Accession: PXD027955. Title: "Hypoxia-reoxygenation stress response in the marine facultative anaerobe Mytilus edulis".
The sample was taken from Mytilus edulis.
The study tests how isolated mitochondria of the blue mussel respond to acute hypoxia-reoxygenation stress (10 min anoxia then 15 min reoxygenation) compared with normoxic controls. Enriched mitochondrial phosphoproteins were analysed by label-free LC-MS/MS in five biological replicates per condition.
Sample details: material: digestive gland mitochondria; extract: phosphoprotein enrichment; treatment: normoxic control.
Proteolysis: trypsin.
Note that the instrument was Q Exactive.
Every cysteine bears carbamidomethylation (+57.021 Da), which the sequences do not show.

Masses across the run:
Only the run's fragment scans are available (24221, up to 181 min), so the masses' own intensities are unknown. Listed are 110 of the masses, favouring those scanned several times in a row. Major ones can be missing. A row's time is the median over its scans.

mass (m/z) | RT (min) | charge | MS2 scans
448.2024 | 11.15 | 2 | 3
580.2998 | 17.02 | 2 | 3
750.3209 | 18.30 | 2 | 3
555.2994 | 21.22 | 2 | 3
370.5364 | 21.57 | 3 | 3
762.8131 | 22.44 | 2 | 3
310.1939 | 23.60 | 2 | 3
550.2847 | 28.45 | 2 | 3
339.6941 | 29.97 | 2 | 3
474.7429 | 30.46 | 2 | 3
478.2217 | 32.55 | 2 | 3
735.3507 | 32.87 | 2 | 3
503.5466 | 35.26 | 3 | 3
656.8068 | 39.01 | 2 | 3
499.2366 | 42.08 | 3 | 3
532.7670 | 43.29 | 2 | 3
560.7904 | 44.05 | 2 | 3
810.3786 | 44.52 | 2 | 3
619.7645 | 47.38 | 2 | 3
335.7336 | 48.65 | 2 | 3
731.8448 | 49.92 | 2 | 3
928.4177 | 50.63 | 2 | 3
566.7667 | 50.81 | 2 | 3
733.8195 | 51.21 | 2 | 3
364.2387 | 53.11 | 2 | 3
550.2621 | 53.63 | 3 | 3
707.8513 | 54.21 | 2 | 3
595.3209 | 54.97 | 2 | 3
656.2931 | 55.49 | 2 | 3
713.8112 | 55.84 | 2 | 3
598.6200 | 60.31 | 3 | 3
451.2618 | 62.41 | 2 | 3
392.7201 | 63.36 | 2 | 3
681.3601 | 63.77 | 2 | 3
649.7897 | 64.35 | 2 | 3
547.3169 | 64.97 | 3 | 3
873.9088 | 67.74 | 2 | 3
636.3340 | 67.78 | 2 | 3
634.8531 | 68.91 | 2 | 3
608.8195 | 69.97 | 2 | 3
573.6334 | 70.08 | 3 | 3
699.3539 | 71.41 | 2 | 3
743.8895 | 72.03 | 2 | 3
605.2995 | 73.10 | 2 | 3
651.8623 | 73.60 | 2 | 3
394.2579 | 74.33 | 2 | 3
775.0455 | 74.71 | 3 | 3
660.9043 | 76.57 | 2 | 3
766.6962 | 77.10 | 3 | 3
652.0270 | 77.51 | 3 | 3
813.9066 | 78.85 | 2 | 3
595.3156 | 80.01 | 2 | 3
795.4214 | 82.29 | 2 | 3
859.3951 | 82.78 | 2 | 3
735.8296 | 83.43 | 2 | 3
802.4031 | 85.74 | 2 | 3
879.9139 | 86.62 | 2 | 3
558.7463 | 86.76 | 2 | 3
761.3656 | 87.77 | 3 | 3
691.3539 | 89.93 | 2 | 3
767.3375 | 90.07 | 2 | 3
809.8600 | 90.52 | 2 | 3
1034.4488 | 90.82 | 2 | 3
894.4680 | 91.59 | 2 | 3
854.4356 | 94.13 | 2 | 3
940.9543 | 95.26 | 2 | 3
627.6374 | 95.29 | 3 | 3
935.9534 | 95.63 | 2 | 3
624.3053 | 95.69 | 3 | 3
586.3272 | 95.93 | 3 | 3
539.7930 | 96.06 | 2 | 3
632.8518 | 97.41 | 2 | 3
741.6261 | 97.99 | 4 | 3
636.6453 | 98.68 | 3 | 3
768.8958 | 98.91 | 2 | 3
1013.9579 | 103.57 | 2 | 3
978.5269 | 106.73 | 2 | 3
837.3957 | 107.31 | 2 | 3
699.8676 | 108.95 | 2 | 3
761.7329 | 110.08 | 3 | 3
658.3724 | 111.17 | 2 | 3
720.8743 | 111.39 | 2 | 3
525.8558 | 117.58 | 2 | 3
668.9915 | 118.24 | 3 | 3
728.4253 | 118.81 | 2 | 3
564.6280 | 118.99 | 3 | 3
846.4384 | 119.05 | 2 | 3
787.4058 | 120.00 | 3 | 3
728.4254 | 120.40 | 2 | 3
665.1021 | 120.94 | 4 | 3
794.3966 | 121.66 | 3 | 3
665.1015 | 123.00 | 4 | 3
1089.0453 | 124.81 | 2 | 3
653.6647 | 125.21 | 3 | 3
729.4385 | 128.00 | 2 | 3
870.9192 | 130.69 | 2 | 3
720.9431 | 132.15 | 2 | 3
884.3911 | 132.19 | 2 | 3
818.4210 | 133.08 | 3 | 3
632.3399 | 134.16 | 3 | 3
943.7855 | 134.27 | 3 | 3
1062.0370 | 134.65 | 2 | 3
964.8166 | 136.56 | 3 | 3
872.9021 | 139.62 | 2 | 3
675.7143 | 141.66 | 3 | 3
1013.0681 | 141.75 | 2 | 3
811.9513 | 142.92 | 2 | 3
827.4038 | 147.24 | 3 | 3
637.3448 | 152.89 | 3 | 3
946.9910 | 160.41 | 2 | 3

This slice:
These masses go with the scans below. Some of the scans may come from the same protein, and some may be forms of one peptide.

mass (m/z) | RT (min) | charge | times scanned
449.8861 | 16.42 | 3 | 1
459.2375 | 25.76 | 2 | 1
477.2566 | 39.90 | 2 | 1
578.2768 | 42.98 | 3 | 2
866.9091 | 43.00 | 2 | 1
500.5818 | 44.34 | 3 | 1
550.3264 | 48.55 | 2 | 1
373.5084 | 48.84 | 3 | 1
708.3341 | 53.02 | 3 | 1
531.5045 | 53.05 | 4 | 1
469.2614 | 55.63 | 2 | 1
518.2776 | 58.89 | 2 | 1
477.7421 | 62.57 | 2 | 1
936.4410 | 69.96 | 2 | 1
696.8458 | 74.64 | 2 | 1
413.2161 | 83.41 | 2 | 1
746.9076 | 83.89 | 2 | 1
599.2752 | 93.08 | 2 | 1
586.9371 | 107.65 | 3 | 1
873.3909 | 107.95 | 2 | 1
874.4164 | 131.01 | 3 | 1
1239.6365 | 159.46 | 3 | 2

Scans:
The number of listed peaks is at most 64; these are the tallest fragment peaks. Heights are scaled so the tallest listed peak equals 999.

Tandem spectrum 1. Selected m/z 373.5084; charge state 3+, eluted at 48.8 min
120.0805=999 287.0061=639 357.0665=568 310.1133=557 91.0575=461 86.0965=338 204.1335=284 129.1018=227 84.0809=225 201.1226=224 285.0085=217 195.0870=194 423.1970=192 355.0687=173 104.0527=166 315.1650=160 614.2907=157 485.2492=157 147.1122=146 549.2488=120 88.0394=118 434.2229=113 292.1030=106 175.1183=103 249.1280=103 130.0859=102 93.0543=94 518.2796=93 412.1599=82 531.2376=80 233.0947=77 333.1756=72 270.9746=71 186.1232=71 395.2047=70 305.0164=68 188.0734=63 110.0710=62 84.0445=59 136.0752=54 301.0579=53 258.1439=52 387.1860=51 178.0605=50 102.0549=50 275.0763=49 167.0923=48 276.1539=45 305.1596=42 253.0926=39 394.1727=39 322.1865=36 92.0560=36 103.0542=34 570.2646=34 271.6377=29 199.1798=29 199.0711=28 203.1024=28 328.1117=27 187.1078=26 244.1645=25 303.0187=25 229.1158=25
Proposed peptides: {"GHDLFDTEGK": "secure"}
Protein: DUOX (MEDL_49122, A0A8S3TSJ0)
Peaks accounted for: 84.0445 is immonium E-H2O | 84.0809 is immonium K-NH3 | 86.0965 is immonium L/I | 88.0394 is immonium D | 102.0549 is immonium E | 110.0710 is immonium H | 120.0805 is immonium F | 129.1018 is y1-H2O | 130.0859 is y1-NH3 | 147.1122 is y1 | 167.0923 is y3++ | 186.1232 is y2-H2O | 187.1078 is y2-NH3 | 195.0870 is b2 | 201.1226 is int DL-CO | 204.1335 is y2 | 229.1158 is int DL | 253.0926 is int HD | 292.1030 is b3-H2O | 310.1133 is b3 | 315.1650 is y3-H2O | 333.1756 is y3 | 395.2047 is a4 | 423.1970 is b4 | 434.2229 is y4 | 531.2376 is y5-H2O | 549.2488 is y5 | 570.2646 is b5

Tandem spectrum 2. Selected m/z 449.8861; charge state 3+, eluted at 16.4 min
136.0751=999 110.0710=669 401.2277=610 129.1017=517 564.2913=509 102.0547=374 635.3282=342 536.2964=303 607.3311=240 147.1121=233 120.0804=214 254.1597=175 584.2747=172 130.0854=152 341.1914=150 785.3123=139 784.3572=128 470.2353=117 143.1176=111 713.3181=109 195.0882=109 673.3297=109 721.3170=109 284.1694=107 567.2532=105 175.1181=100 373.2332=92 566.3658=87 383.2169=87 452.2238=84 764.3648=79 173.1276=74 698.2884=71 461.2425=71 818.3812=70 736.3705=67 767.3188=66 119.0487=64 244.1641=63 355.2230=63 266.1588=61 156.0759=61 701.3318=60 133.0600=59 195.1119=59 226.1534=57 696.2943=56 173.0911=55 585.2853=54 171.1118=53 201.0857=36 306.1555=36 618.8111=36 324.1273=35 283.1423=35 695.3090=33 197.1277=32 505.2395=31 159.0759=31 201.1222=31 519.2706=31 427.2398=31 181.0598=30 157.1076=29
Proposed peptides: {"RPFYAENEGHK": "secure"}
Protein: Small ribosomal subunit protein uS5m (MEDL_46201, A0A8S3TQ55)
Peaks accounted for: 102.0547 is immonium E | 110.0710 is immonium H | 120.0804 is immonium F | 129.1017 is y1-H2O | 130.0854 is y1-NH3 | 136.0751 is immonium Y | 147.1121 is y1 | 173.0911 is int AE-CO | 195.0882 is int GH | 201.0857 is int AE | 254.1597 is b2 | 266.1588 is y2-H2O | 284.1694 is y2 | 324.1273 is int EGH | 341.1914 is y3 | 373.2332 is a3 | 383.2169 is b3-H2O | 401.2277 is b3 | 452.2238 is y4-H2O | 470.2353 is y4 | 536.2964 is a4 | 564.2913 is b4 | 567.2532 is y5-NH3 | 584.2747 is y5 | 607.3311 is a5 | 635.3282 is b5 | 695.3090 is y6-H2O | 696.2943 is y6-NH3 | 713.3181 is y6 | 736.3705 is a6 | 764.3648 is b6 | 767.3188 is y7-NH3 | 784.3572 is y7

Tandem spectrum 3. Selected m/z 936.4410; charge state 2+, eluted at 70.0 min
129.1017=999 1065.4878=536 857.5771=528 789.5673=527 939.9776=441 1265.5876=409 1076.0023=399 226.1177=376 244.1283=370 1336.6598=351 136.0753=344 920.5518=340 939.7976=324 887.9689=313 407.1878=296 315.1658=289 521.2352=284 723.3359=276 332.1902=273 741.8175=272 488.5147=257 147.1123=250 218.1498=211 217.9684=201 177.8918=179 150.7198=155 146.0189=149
Proposed peptides: {"DKYEASLNDINNYNAK": "secure"}
Protein: PACSIN (MEDL_31775, A0A8S3SMM5)
Peaks accounted for: 129.1017 is y1-H2O | 136.0753 is immonium Y | 147.1123 is y1 | 218.1498 is y2 | 226.1177 is b2-H2O | 244.1283 is b2 | 315.1658 is y3-NH3 | 332.1902 is y3 | 407.1878 is b3 | 723.3359 is y6 | 1065.4878 is y9 | 1265.5876 is y11 | 1336.6598 is y12

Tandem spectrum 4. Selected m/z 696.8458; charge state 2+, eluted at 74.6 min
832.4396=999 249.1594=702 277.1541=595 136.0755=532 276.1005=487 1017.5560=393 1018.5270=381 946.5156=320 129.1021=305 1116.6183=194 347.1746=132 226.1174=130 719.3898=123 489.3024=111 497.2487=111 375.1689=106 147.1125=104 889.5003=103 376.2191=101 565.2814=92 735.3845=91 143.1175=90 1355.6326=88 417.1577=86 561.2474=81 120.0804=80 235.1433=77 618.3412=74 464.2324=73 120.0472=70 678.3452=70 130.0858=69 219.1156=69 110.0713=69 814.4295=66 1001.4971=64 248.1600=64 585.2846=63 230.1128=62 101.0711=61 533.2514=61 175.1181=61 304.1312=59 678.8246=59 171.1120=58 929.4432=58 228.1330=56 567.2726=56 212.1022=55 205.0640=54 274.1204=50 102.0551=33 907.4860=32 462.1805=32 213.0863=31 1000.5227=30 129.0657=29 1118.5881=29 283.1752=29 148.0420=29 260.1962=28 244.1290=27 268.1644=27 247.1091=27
Proposed peptides: {"AGM[+15.9949]VWPGLTSETK": "secure"}
Protein: Small ribosomal subunit protein uS5m (MEDL_46201, A0A8S3TQ55)
Peaks accounted for: 101.0711 is a2 | 102.0551 is immonium E | 129.0657 is b2 | 129.1021 is y1-H2O | 130.0858 is y1-NH3 | 147.1125 is y1 | 212.1022 is b3-CH4SO | 248.1600 is y2 | 268.1644 is int PGL | 276.1005 is b3 | 304.1312 is int GM[+15.9949]V | 347.1746 is a4 | 375.1689 is b4 | 464.2324 is y4 | 497.2487 is b5-CH4SO | 533.2514 is a5 | 561.2474 is b5 | 565.2814 is y5 | 585.2846 is int PGLTSE | 735.3845 is y7 | 814.4295 is y8-H2O | 832.4396 is y8 | 1001.4971 is y9-NH3 | 1018.5270 is y9

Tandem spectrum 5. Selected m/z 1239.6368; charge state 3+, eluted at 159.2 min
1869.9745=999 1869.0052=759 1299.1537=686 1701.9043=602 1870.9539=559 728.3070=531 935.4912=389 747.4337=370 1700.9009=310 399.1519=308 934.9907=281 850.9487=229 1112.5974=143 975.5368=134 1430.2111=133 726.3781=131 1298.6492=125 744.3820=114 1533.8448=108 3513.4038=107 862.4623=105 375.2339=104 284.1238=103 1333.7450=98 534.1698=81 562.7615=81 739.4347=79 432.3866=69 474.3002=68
Proposed peptides: unknown

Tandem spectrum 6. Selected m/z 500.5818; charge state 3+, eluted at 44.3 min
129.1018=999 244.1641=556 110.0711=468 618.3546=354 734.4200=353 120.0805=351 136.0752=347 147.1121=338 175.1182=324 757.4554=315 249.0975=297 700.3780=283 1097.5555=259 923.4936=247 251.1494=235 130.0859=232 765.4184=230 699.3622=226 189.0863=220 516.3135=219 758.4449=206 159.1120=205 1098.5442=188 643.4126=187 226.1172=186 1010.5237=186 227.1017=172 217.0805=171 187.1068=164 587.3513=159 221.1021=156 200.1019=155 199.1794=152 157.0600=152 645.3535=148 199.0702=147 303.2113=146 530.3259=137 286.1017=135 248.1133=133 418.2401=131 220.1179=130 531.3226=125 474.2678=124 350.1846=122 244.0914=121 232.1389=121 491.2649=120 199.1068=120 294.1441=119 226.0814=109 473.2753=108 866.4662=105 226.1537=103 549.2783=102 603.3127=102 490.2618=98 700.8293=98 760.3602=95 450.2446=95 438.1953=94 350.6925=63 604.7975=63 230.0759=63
Proposed peptides: {"VSSESSGTFSLDRK": "secure"}
Protein: CUB domain-containing protein (MEDL_17712, A0A8S3R355)
Peaks accounted for: 120.0805 is immonium F | 129.1018 is y1-H2O | 130.0859 is y1-NH3 | 147.1121 is y1 | 159.1120 is a2 | 187.1068 is b2 | 303.2113 is y2 | 418.2401 is y3 | 531.3226 is y4 | 549.2783 is y10++ | 604.7975 is y11-H2O++ | 618.3546 is y5 | 700.8293 is y13++ | 765.4184 is y6 | 866.4662 is y7 | 923.4936 is y8 | 1010.5237 is y9 | 1097.5555 is y10

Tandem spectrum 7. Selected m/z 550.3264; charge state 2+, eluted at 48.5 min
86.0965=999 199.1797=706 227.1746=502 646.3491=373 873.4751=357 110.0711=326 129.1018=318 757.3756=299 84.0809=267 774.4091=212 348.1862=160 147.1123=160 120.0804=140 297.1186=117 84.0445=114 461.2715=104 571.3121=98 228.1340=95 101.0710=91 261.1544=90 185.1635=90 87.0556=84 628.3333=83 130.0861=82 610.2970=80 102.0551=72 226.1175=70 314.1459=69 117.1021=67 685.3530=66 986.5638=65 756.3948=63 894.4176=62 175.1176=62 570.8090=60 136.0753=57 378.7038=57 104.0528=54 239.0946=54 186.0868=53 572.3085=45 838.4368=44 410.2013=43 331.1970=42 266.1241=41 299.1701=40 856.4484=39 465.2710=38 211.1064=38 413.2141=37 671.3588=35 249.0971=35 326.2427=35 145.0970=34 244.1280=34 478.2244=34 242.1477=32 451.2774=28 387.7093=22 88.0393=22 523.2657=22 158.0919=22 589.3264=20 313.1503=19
Proposed peptides: {"LLVQGQLSNK": "secure"}
Protein: Single-stranded DNA-binding protein (MEDL_68606, A0A8S3VKU0)
Peaks accounted for: 84.0445 is immonium Q-NH3 | 84.0809 is immonium K-NH3 | 86.0965 is immonium L/I | 87.0556 is immonium N | 101.0710 is immonium Q | 129.1018 is y1-H2O | 130.0861 is y1-NH3 | 147.1123 is y1 | 158.0919 is int QG-CO | 186.0868 is int QG | 199.1797 is a2 | 227.1746 is b2 | 228.1340 is int VQ | 242.1477 is int QL | 244.1280 is y2-NH3 | 261.1544 is y2 | 299.1701 is int GQL | 314.1459 is int QGQ | 326.2427 is b3 | 348.1862 is y3 | 378.7038 is y7-H2O++ | 387.7093 is y7++ | 413.2141 is int VQGQ | 461.2715 is y4 | 571.3121 is y5-H2O | 589.3264 is y5 | 628.3333 is y6-H2O | 646.3491 is y6 | 756.3948 is y7-H2O | 757.3756 is y7-NH3 | 774.4091 is y7 | 856.4484 is y8-NH3 | 873.4751 is y8 | 986.5638 is y9

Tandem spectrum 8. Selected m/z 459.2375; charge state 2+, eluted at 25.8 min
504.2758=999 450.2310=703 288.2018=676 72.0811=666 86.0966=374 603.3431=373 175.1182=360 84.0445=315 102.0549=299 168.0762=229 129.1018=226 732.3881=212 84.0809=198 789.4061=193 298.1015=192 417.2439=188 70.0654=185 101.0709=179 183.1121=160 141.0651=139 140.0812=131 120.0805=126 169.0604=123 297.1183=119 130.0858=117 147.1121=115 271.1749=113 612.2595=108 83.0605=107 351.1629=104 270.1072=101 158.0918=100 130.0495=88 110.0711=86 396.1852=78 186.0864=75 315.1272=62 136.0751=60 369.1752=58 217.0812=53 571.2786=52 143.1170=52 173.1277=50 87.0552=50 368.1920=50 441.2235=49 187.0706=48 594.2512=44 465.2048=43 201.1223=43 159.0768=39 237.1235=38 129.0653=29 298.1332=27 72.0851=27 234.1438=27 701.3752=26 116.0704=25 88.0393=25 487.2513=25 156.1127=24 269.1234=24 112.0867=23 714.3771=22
Proposed peptides: {"QGEVSEIR": "secure"}
Protein: DDAH (MEDL_20043, A0A8S3RFL5)
Peaks accounted for: 72.0811 is immonium V | 84.0445 is immonium E-H2O | 86.0966 is immonium L/I | 101.0709 is a1 | 102.0549 is immonium E | 112.0867 is immonium R-NH3 | 158.0918 is a2 | 159.0768 is int GE-CO | 168.0762 is b2-H2O | 169.0604 is b2-NH3 | 175.1182 is y1 | 186.0864 is b2 | 187.0706 is int GE | 217.0812 is int SE | 271.1749 is y2-NH3 | 288.2018 is y2 | 297.1183 is b3-H2O | 298.1015 is b3-NH3 | 315.1272 is b3 | 396.1852 is b4-H2O | 417.2439 is y3 | 450.2310 is precursor-H2O++ | 487.2513 is y4-NH3 | 504.2758 is y4 | 603.3431 is y5 | 612.2595 is b6-H2O | 714.3771 is y6-H2O | 732.3881 is y6 | 789.4061 is y7

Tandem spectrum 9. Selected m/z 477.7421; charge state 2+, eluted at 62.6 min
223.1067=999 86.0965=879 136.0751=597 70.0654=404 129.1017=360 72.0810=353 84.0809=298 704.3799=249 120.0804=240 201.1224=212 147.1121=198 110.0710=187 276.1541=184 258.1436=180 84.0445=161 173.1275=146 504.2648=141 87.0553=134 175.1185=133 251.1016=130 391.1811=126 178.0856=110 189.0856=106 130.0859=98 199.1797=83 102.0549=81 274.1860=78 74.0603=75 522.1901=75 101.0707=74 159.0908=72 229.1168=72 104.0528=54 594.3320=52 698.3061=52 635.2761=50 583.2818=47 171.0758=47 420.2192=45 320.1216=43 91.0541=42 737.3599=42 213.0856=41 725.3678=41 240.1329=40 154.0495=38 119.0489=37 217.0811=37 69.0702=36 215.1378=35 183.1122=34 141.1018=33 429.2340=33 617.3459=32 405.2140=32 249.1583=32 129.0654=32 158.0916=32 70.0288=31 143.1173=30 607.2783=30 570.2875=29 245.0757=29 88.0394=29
Proposed peptides: {"SYSILDEK": "secure"}
Protein: DDAH (MEDL_20043, A0A8S3RFL5)
Peaks accounted for: 84.0445 is immonium E-H2O | 84.0809 is immonium K-NH3 | 86.0965 is immonium L/I | 88.0394 is immonium D | 102.0549 is immonium E | 129.1017 is y1-H2O | 130.0859 is y1-NH3 | 136.0751 is immonium Y | 147.1121 is y1 | 173.1275 is int SI-CO | 183.1122 is int SI-H2O | 201.1224 is int SI | 217.0811 is int DE-CO | 223.1067 is a2 | 229.1168 is int LD | 245.0757 is int DE | 251.1016 is b2 | 258.1436 is y2-H2O | 276.1541 is y2 | 320.1216 is b3-H2O | 391.1811 is y3 | 429.2340 is int SILD | 504.2648 is y4 | 617.3459 is y5 | 704.3799 is y6

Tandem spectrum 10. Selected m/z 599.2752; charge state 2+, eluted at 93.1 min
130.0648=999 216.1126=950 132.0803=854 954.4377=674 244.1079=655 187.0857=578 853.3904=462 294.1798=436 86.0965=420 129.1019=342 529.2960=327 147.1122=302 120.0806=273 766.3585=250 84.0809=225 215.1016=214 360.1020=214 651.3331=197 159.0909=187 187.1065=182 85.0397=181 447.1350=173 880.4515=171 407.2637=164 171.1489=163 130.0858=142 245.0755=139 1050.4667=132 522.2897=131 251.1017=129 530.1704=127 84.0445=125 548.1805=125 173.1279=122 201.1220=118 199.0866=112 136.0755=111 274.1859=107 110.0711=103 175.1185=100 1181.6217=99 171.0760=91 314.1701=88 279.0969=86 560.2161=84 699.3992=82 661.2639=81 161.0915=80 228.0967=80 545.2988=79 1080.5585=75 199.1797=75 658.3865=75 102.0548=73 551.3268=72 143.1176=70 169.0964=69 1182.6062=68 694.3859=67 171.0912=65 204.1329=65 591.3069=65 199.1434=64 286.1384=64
Proposed peptides: {"GWTSDEDLFK": "secure"}
Protein: DUOX (MEDL_49122, A0A8S3TSJ0)
Peaks accounted for: 84.0445 is immonium E-H2O | 84.0809 is immonium K-NH3 | 86.0965 is immonium L/I | 102.0548 is immonium E | 120.0806 is immonium F | 129.1019 is y1-H2O | 130.0858 is y1-NH3 | 147.1122 is y1 | 159.0909 is immonium W | 216.1126 is a2 | 244.1079 is b2 | 294.1798 is y2 | 360.1020 is int DED | 407.2637 is y3 | 447.1350 is int SDED | 522.2897 is y4 | 651.3331 is y5 | 766.3585 is y6 | 853.3904 is y7 | 954.4377 is y8
Likely also present: VDATVETSLGEKYEVR (3+), giving 175.1185 is y1 | 215.1016 is b2 | 274.1859 is y2 | 286.1384 is b3 | 694.3859 is y5 | 880.4515 is y7 | 1080.5585 is y9

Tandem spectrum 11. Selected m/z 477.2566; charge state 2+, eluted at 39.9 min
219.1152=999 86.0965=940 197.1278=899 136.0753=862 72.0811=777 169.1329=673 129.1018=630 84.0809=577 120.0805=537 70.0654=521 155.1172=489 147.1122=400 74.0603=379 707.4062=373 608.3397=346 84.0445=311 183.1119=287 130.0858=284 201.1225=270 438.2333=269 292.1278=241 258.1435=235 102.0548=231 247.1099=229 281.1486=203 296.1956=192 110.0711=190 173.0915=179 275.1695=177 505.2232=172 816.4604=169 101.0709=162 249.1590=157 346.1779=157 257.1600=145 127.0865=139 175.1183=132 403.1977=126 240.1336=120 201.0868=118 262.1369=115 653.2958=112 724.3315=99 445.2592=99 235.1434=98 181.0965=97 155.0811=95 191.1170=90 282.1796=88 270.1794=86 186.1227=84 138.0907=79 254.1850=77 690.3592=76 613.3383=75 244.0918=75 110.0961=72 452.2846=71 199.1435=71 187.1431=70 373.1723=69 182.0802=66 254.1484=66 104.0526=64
Proposed peptides: {"M[+15.9949]VVGIYQK": "probable"}
Protein: DUOX (MEDL_49122, A0A8S3TSJ0)
Peaks accounted for: 72.0811 is immonium V | 84.0445 is immonium Q-NH3 | 84.0809 is immonium K-NH3 | 86.0965 is immonium L/I | 101.0709 is immonium Q | 104.0526 is immonium M | 129.1018 is y1-H2O | 130.0858 is y1-NH3 | 136.0753 is immonium Y | 147.1122 is y1 | 183.1119 is b2-CH4SO | 219.1152 is a2 | 247.1099 is b2 | 257.1600 is y2-H2O | 258.1435 is y2-NH3 | 270.1794 is int VGI | 275.1695 is y2 | 282.1796 is b3-CH4SO | 346.1779 is b3 | 403.1977 is b4 | 438.2333 is y3 | 445.2592 is precursor-CH4SO++ | 452.2846 is b5-CH4SO | 608.3397 is y5 | 707.4062 is y6

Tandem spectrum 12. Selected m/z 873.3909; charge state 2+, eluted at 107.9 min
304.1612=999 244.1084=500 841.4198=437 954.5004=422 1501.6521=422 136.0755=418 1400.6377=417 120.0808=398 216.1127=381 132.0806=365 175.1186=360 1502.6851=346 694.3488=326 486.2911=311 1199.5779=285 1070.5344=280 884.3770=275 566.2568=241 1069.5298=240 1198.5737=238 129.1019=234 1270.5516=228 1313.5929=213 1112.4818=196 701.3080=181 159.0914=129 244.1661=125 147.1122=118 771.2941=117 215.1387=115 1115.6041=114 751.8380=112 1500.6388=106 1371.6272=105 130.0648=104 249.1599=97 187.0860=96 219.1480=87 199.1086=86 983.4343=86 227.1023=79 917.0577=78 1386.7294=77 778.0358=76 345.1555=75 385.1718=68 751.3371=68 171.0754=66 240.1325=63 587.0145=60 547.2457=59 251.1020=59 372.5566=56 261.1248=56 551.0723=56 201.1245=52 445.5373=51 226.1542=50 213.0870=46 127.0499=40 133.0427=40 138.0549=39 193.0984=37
Proposed peptides: {"GWTSDEDLFKFDER with an M+1 precursor": "secure"}
Protein: DUOX (MEDL_49122, A0A8S3TSJ0)
Peaks accounted for: 120.0808 is immonium F | 159.0914 is immonium W | 175.1186 is y1 | 216.1127 is a2 | 244.1084 is b2 | 304.1612 is y2 | 345.1555 is b3 | 566.2568 is y4 | 694.3488 is y5 | 751.3371 is y12++ | 751.8380 is y12++ isotope | 841.4198 is y6 | 954.5004 is y7 | 1069.5298 is y8 | 1070.5344 is y8 isotope | 1198.5737 is y9 | 1199.5779 is y9 isotope | 1313.5929 is y10 | 1400.6377 is y11

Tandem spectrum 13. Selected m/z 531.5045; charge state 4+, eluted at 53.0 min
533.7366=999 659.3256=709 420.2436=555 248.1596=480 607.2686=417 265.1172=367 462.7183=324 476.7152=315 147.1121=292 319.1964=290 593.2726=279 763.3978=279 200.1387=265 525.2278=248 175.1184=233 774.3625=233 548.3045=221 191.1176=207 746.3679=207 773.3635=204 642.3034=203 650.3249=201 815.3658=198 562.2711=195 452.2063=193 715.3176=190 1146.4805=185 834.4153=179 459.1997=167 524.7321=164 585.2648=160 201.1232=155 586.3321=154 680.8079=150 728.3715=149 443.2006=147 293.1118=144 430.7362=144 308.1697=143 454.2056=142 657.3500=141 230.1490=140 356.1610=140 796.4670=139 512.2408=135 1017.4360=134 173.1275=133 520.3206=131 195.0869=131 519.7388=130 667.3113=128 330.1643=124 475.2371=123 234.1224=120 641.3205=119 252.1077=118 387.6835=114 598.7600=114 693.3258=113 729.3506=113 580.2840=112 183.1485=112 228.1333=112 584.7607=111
Proposed peptides: {"YEGHTLNHNFFSQQTATK": "secure"}
Protein: Small ribosomal subunit protein uS5m (MEDL_46201, A0A8S3TQ55)
Peaks accounted for: 147.1121 is y1 | 195.0869 is int GH | 200.1387 is int LN-CO | 228.1333 is int LN | 230.1490 is y2-H2O | 248.1596 is y2 | 252.1077 is int NH | 265.1172 is a2 | 293.1118 is b2 | 319.1964 is y3 | 356.1610 is b9+++ | 420.2436 is y4 | 454.2056 is b11+++ | 476.7152 is b8++ | 524.7321 is b9-H2O++ | 525.2278 is b9-NH3++ | 533.7366 is b9++ | 548.3045 is y5 | 598.7600 is b10-NH3++ | 607.2686 is b10++ | 680.8079 is b11++ | 715.3176 is b12-H2O++ | 746.3679 is y7-NH3 | 763.3978 is y7 | 815.3658 is b7

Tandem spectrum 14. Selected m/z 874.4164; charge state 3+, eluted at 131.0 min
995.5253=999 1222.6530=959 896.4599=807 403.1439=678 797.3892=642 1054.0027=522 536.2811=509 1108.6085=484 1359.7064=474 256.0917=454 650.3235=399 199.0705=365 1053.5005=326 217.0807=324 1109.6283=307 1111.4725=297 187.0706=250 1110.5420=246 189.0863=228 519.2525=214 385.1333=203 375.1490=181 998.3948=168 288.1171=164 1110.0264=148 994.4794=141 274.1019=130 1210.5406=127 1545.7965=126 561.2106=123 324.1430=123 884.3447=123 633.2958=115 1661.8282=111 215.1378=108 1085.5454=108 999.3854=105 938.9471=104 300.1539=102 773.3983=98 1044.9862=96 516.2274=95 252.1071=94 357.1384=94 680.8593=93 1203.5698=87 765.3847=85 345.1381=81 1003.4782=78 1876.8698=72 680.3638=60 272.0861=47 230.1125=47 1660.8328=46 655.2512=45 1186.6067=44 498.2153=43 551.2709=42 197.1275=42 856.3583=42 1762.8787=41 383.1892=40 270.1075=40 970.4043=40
Proposed peptides: {"DTGEITQDTDWHNIVVFNPYTR": "secure"}
Protein: Single-stranded DNA-binding protein (MEDL_68606, A0A8S3VKU0)
Peaks accounted for: 187.0706 is int GE | 189.0863 is a2 | 197.1275 is int IT-H2O | 199.0705 is b2-H2O | 215.1378 is int IT | 217.0807 is b2 | 230.1125 is int TQ | 252.1071 is int HN | 256.0917 is b3-H2O | 270.1075 is int TGE-H2O | 274.1019 is b3 | 288.1171 is int TGE | 300.1539 is int GEI | 324.1430 is int WH | 345.1381 is int TQD | 375.1490 is a4 | 385.1333 is b4-H2O | 403.1439 is b4 | 498.2153 is b5-H2O | 516.2274 is b5 | 519.2525 is y4-NH3 | 536.2811 is y4 | 551.2709 is int WHNI | 633.2958 is y5-NH3 | 650.3235 is y5 | 680.3638 is y11++ | 680.8593 is y11++ isotope | 773.3983 is y12++ | 797.3892 is y6 | 896.4599 is y7 | 938.9471 is y15++ | 995.5253 is y8 | 1044.9862 is y17-NH3++ | 1053.5005 is y17++ | 1054.0027 is y17++ isotope | 1108.6085 is y9 | 1222.6530 is y10 | 1359.7064 is y11 | 1545.7965 is y12

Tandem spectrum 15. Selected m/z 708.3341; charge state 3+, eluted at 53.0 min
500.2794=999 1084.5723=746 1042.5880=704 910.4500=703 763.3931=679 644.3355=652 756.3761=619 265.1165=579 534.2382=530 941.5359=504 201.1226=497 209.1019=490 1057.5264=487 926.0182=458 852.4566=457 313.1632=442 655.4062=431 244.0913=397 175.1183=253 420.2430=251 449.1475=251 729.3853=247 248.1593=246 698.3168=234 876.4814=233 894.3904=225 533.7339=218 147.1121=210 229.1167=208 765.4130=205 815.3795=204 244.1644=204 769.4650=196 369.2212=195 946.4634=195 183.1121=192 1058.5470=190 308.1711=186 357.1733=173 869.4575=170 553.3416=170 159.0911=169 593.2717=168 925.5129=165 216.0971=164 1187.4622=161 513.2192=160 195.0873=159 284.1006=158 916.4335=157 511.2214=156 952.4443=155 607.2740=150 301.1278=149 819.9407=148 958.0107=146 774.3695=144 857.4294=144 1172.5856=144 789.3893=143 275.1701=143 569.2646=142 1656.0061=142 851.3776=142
The same neutral mass as scan 13, at another charge and at about the same time. Recurring here: that scan's b7, b9++, b10++, y1, y2, y4 and y7.
Proposed peptides: {"YEGHTLNHNFFSQQTATK": "probable"}
Protein: Small ribosomal subunit protein uS5m (MEDL_46201, A0A8S3TQ55)
Peaks accounted for: 147.1121 is y1 | 248.1593 is y2 | 265.1165 is a2 | 420.2430 is y4 | 513.2192 is int NHNF | 533.7339 is b9++ | 607.2740 is b10++ | 763.3931 is y7 | 815.3795 is b7 | 894.3904 is b15-NH3++ | 910.4500 is y8 | 952.4443 is b8 | 1057.5264 is y9

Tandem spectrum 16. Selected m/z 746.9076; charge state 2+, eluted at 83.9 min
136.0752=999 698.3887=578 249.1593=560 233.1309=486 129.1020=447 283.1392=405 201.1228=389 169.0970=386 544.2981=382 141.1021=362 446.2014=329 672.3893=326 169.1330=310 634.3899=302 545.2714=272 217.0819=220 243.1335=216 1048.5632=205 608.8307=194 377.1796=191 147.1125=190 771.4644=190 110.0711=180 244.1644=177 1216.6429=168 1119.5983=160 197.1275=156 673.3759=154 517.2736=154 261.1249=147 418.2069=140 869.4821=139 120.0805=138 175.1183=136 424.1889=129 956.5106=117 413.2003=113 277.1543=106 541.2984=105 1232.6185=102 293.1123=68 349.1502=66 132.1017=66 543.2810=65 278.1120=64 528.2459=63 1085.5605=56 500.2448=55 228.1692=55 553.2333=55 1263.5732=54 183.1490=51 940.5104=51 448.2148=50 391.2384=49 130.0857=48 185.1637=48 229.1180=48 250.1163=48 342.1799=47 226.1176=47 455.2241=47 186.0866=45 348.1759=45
Proposed peptides: {"LYPANYVKPVSEL": "secure"}
Protein: PACSIN (MEDL_31775, A0A8S3SMM5)
Peaks accounted for: 132.1017 is y1 | 136.0752 is immonium Y | 243.1335 is y2-H2O | 249.1593 is a2 | 277.1543 is b2 | 283.1392 is int PAN | 348.1759 is y3 | 349.1502 is int ANY | 377.1796 is int NYV | 413.2003 is int PVSE | 446.2014 is int YPAN | 448.2148 is int ANYV | 544.2981 is y5 | 545.2714 is int PANYV | 608.8307 is y11++ | 672.3893 is y6 | 771.4644 is y7 | 1048.5632 is y9 | 1119.5983 is y10 | 1216.6429 is y11

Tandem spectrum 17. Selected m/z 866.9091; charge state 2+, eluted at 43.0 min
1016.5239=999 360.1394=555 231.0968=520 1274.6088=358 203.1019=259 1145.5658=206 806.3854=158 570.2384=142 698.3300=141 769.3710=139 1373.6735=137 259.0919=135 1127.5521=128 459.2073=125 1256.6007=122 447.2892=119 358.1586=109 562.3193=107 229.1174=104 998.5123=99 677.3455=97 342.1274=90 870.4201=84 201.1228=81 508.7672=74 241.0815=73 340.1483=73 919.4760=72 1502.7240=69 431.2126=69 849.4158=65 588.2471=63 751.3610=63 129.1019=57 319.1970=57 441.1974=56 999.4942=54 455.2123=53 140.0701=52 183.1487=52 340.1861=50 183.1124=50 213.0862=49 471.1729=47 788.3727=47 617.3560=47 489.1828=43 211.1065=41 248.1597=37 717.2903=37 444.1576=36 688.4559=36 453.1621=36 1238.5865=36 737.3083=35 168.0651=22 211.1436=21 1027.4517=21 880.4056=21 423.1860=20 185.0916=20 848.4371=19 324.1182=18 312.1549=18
Proposed peptides: {"IEESEETYVITYEK": "outside chance"}
Protein: LRP2 (MEDL_36234, A0A8S3SWX5), if the peptide is right
Peaks accounted for: 129.1019 is y1-H2O | 342.1274 is int EET-H2O | 360.1394 is int EET | 431.2126 is a4 | 441.1974 is b4-H2O | 459.2073 is b4 | 508.7672 is y8++ | 570.2384 is b5-H2O | 588.2471 is b5 | 717.2903 is b6 | 998.5123 is y8-H2O | 999.4942 is y8-NH3 | 1016.5239 is y8 | 1127.5521 is y9-H2O | 1145.5658 is y9 | 1256.6007 is y10-H2O | 1274.6088 is y10

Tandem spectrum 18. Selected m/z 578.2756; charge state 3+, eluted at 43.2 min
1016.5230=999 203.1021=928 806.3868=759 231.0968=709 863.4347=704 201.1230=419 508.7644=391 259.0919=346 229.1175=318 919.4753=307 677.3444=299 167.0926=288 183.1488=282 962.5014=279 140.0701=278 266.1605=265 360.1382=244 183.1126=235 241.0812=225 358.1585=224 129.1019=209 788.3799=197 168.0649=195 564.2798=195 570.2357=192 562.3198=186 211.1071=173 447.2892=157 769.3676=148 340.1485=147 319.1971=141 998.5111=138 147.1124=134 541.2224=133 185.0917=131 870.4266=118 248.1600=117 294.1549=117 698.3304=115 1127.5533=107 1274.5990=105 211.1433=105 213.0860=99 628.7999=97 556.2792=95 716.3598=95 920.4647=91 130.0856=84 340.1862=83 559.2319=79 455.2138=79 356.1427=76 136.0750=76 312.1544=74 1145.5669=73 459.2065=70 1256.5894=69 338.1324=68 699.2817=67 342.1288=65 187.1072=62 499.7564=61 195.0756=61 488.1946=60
Proposed peptides: {"IEESEETYVITYEK": "favoured"}
Protein: LRP2 (MEDL_36234, A0A8S3SWX5), if the peptide is right
Peaks accounted for: 129.1019 is y1-H2O | 130.0856 is y1-NH3 | 136.0750 is immonium Y | 147.1124 is y1 | 211.1071 is y3-H2O++ | 342.1288 is int EET-H2O | 360.1382 is int EET | 459.2065 is b4 | 499.7564 is y8-H2O++ | 508.7644 is y8++ | 564.2798 is y9-H2O++ | 570.2357 is b5-H2O | 628.7999 is y10-H2O++ | 699.2817 is b6-H2O | 998.5111 is y8-H2O | 1016.5230 is y8 | 1127.5533 is y9-H2O | 1145.5669 is y9 | 1256.5894 is y10-H2O | 1274.5990 is y10

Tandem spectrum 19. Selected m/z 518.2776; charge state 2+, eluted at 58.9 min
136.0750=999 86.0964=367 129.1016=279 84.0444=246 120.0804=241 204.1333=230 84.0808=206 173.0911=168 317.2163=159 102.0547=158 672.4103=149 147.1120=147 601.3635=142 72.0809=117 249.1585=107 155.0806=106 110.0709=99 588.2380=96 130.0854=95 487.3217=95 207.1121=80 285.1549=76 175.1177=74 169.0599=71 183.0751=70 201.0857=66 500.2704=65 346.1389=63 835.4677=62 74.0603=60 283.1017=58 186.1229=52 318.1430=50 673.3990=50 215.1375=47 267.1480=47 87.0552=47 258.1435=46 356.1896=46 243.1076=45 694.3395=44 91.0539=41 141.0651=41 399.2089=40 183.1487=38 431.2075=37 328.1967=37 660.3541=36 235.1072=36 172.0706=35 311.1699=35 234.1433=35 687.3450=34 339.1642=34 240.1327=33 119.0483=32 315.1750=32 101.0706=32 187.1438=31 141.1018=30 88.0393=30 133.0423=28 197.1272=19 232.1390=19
Proposed peptides: {"EAYANGLIGK": "secure"}
Protein: NDUFV1 (MEDL_44892, A0A8S3TF75)
Peaks accounted for: 84.0444 is immonium E-H2O | 84.0808 is immonium K-NH3 | 86.0964 is immonium L/I | 87.0552 is immonium N | 102.0547 is a1 | 129.1016 is y1-H2O | 130.0854 is y1-NH3 | 136.0750 is immonium Y | 147.1120 is y1 | 172.0706 is int NG | 173.0911 is a2 | 183.0751 is b2-H2O | 186.1229 is y2-H2O | 201.0857 is b2 | 204.1333 is y2 | 207.1121 is int AY-CO | 235.1072 is int AY | 243.1076 is int ANG | 285.1549 is int NGL | 317.2163 is y3 | 346.1389 is b3-H2O | 356.1896 is int ANGL | 487.3217 is y5 | 588.2380 is b6-H2O | 601.3635 is y6 | 835.4677 is y8

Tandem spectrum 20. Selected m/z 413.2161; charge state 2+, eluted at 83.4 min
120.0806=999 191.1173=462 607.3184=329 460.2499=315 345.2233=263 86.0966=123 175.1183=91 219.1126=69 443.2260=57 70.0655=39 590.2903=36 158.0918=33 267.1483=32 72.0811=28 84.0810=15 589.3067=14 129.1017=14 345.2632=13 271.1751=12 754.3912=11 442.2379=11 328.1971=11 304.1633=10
Proposed peptides: {"AFFN[+0.9840]GLR": "secure"}
Protein: Small ribosomal subunit protein uS5m (MEDL_46201, A0A8S3TQ55)
Peaks accounted for: 86.0966 is immonium L/I | 120.0806 is immonium F | 158.0918 is y1-NH3 | 175.1183 is y1 | 191.1173 is a2 | 219.1126 is b2 | 271.1751 is y2-NH3 | 304.1633 is y5++ | 328.1971 is y3-NH3 | 345.2233 is y3 | 442.2379 is y4-H2O | 443.2260 is y4-NH3 | 460.2499 is y4 | 590.2903 is y5-NH3 | 607.3184 is y5 | 754.3912 is y6

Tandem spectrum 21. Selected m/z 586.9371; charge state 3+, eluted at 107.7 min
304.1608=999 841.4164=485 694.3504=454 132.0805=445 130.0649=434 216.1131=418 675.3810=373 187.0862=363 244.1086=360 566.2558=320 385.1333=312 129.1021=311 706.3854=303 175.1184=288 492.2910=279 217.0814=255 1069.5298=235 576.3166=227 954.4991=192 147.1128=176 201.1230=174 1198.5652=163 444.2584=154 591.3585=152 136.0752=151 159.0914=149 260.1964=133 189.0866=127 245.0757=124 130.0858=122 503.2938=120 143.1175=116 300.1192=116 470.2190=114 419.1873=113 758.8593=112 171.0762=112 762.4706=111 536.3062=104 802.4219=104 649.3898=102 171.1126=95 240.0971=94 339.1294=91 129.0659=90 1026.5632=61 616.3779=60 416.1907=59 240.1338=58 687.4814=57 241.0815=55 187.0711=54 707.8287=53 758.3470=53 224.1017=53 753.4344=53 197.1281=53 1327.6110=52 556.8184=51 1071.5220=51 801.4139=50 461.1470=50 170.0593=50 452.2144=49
Proposed peptides: no confident match

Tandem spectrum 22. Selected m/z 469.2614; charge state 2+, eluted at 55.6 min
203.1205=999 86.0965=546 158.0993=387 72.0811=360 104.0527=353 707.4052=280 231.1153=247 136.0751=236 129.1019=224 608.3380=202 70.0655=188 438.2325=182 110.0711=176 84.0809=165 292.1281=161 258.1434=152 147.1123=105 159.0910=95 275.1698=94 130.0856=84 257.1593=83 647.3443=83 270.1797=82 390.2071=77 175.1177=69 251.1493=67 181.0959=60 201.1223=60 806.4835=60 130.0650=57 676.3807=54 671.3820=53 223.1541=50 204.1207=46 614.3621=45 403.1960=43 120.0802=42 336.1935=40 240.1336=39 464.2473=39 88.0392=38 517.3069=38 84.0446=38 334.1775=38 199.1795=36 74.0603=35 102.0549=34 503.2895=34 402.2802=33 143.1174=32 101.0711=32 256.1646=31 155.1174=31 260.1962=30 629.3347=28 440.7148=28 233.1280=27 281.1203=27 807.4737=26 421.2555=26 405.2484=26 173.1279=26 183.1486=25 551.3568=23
Against scan 11, the neutral mass is about 15.99 Da lighter. The peaks in common include scan 11's y1, y2, y3, y5 and y6. Shifted by that mass: scan 11's b2 to 231.1153.
Proposed peptides: {"MVVGIYQK": "secure"}
Protein: DUOX (MEDL_49122, A0A8S3TSJ0)
Peaks accounted for: 72.0811 is immonium V | 84.0446 is immonium Q-NH3 | 84.0809 is immonium K-NH3 | 86.0965 is immonium L/I | 101.0711 is immonium Q | 104.0527 is immonium M | 129.1019 is y1-H2O | 130.0856 is y1-NH3 | 136.0751 is immonium Y | 147.1123 is y1 | 203.1205 is a2 | 231.1153 is b2 | 256.1646 is int VVG | 257.1593 is y2-H2O | 258.1434 is y2-NH3 | 270.1797 is int VGI | 275.1698 is y2 | 292.1281 is int YQ | 334.1775 is int GIY | 438.2325 is y3 | 608.3380 is y5 | 707.4052 is y6

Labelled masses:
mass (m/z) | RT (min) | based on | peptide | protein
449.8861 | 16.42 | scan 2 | RPFYAENEGHK | Small ribosomal subunit protein uS5m (A0A8S3TQ55)
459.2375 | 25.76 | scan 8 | QGEVSEIR | DDAH (A0A8S3RFL5)
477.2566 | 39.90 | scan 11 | M[+15.9949]VVGIYQK | DUOX (A0A8S3TSJ0)
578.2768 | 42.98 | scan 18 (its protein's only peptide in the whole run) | IEESEETYVITYEK (uncertain) | LRP2 (A0A8S3SWX5), if the peptide is right (rests on one peptide)
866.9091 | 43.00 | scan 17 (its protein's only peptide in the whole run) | IEESEETYVITYEK (only a guess) | LRP2 (A0A8S3SWX5), if the peptide is right (rests on one peptide)
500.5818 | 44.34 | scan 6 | VSSESSGTFSLDRK | CUB domain-containing protein (A0A8S3R355)
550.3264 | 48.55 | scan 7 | LLVQGQLSNK | Single-stranded DNA-binding protein (A0A8S3VKU0)
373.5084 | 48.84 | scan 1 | GHDLFDTEGK | DUOX (A0A8S3TSJ0)
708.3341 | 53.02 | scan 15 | YEGHTLNHNFFSQQTATK | Small ribosomal subunit protein uS5m (A0A8S3TQ55)
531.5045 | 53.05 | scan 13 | YEGHTLNHNFFSQQTATK | Small ribosomal subunit protein uS5m (A0A8S3TQ55)
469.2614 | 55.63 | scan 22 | MVVGIYQK | DUOX (A0A8S3TSJ0)
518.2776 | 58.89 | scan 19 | EAYANGLIGK | NDUFV1 (A0A8S3TF75)
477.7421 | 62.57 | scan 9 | SYSILDEK | DDAH (A0A8S3RFL5)
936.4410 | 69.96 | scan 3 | DKYEASLNDINNYNAK | PACSIN (A0A8S3SMM5)
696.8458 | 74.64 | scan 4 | AGM[+15.9949]VWPGLTSETK | Small ribosomal subunit protein uS5m (A0A8S3TQ55)
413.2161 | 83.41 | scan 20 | AFFN[+0.9840]GLR | Small ribosomal subunit protein uS5m (A0A8S3TQ55)
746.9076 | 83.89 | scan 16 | LYPANYVKPVSEL | PACSIN (A0A8S3SMM5)
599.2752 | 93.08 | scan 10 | GWTSDEDLFK | DUOX (A0A8S3TSJ0)
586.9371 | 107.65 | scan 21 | no label | -
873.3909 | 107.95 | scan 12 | GWTSDEDLFKFDER with an M+1 precursor | DUOX (A0A8S3TSJ0)
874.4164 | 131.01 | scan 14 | DTGEITQDTDWHNIVVFNPYTR | Single-stranded DNA-binding protein (A0A8S3VKU0)
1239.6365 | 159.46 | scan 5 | no label | -

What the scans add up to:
- Scans 1, 10, 11, 12 and 22: 4 peptides of DUOX (MEDL_49122, A0A8S3TSJ0). These scans cover residues 127-136, 276-289 and 297-304 of its 329 residues.
- Scans 2, 4, 13, 15 and 20: 4 peptides of Small ribosomal subunit protein uS5m (MEDL_46201, A0A8S3TQ55). These scans cover residues 91-103, 237-254, 301-307 and 374-384 of its 420 residues.
- Scans 3 and 16: 2 peptides of PACSIN (MEDL_31775, A0A8S3SMM5). These scans cover residues 195-210 and 568-580 of its 580 residues.
- Scans 7 and 14: 2 peptides of Single-stranded DNA-binding protein (MEDL_68606, A0A8S3VKU0). These scans cover residues 72-93 and 106-115 of its 164 residues.
- Scans 8 and 9: 2 peptides of DDAH (MEDL_20043, A0A8S3RFL5). These scans cover residues 97-104 and 242-249 of its 303 residues.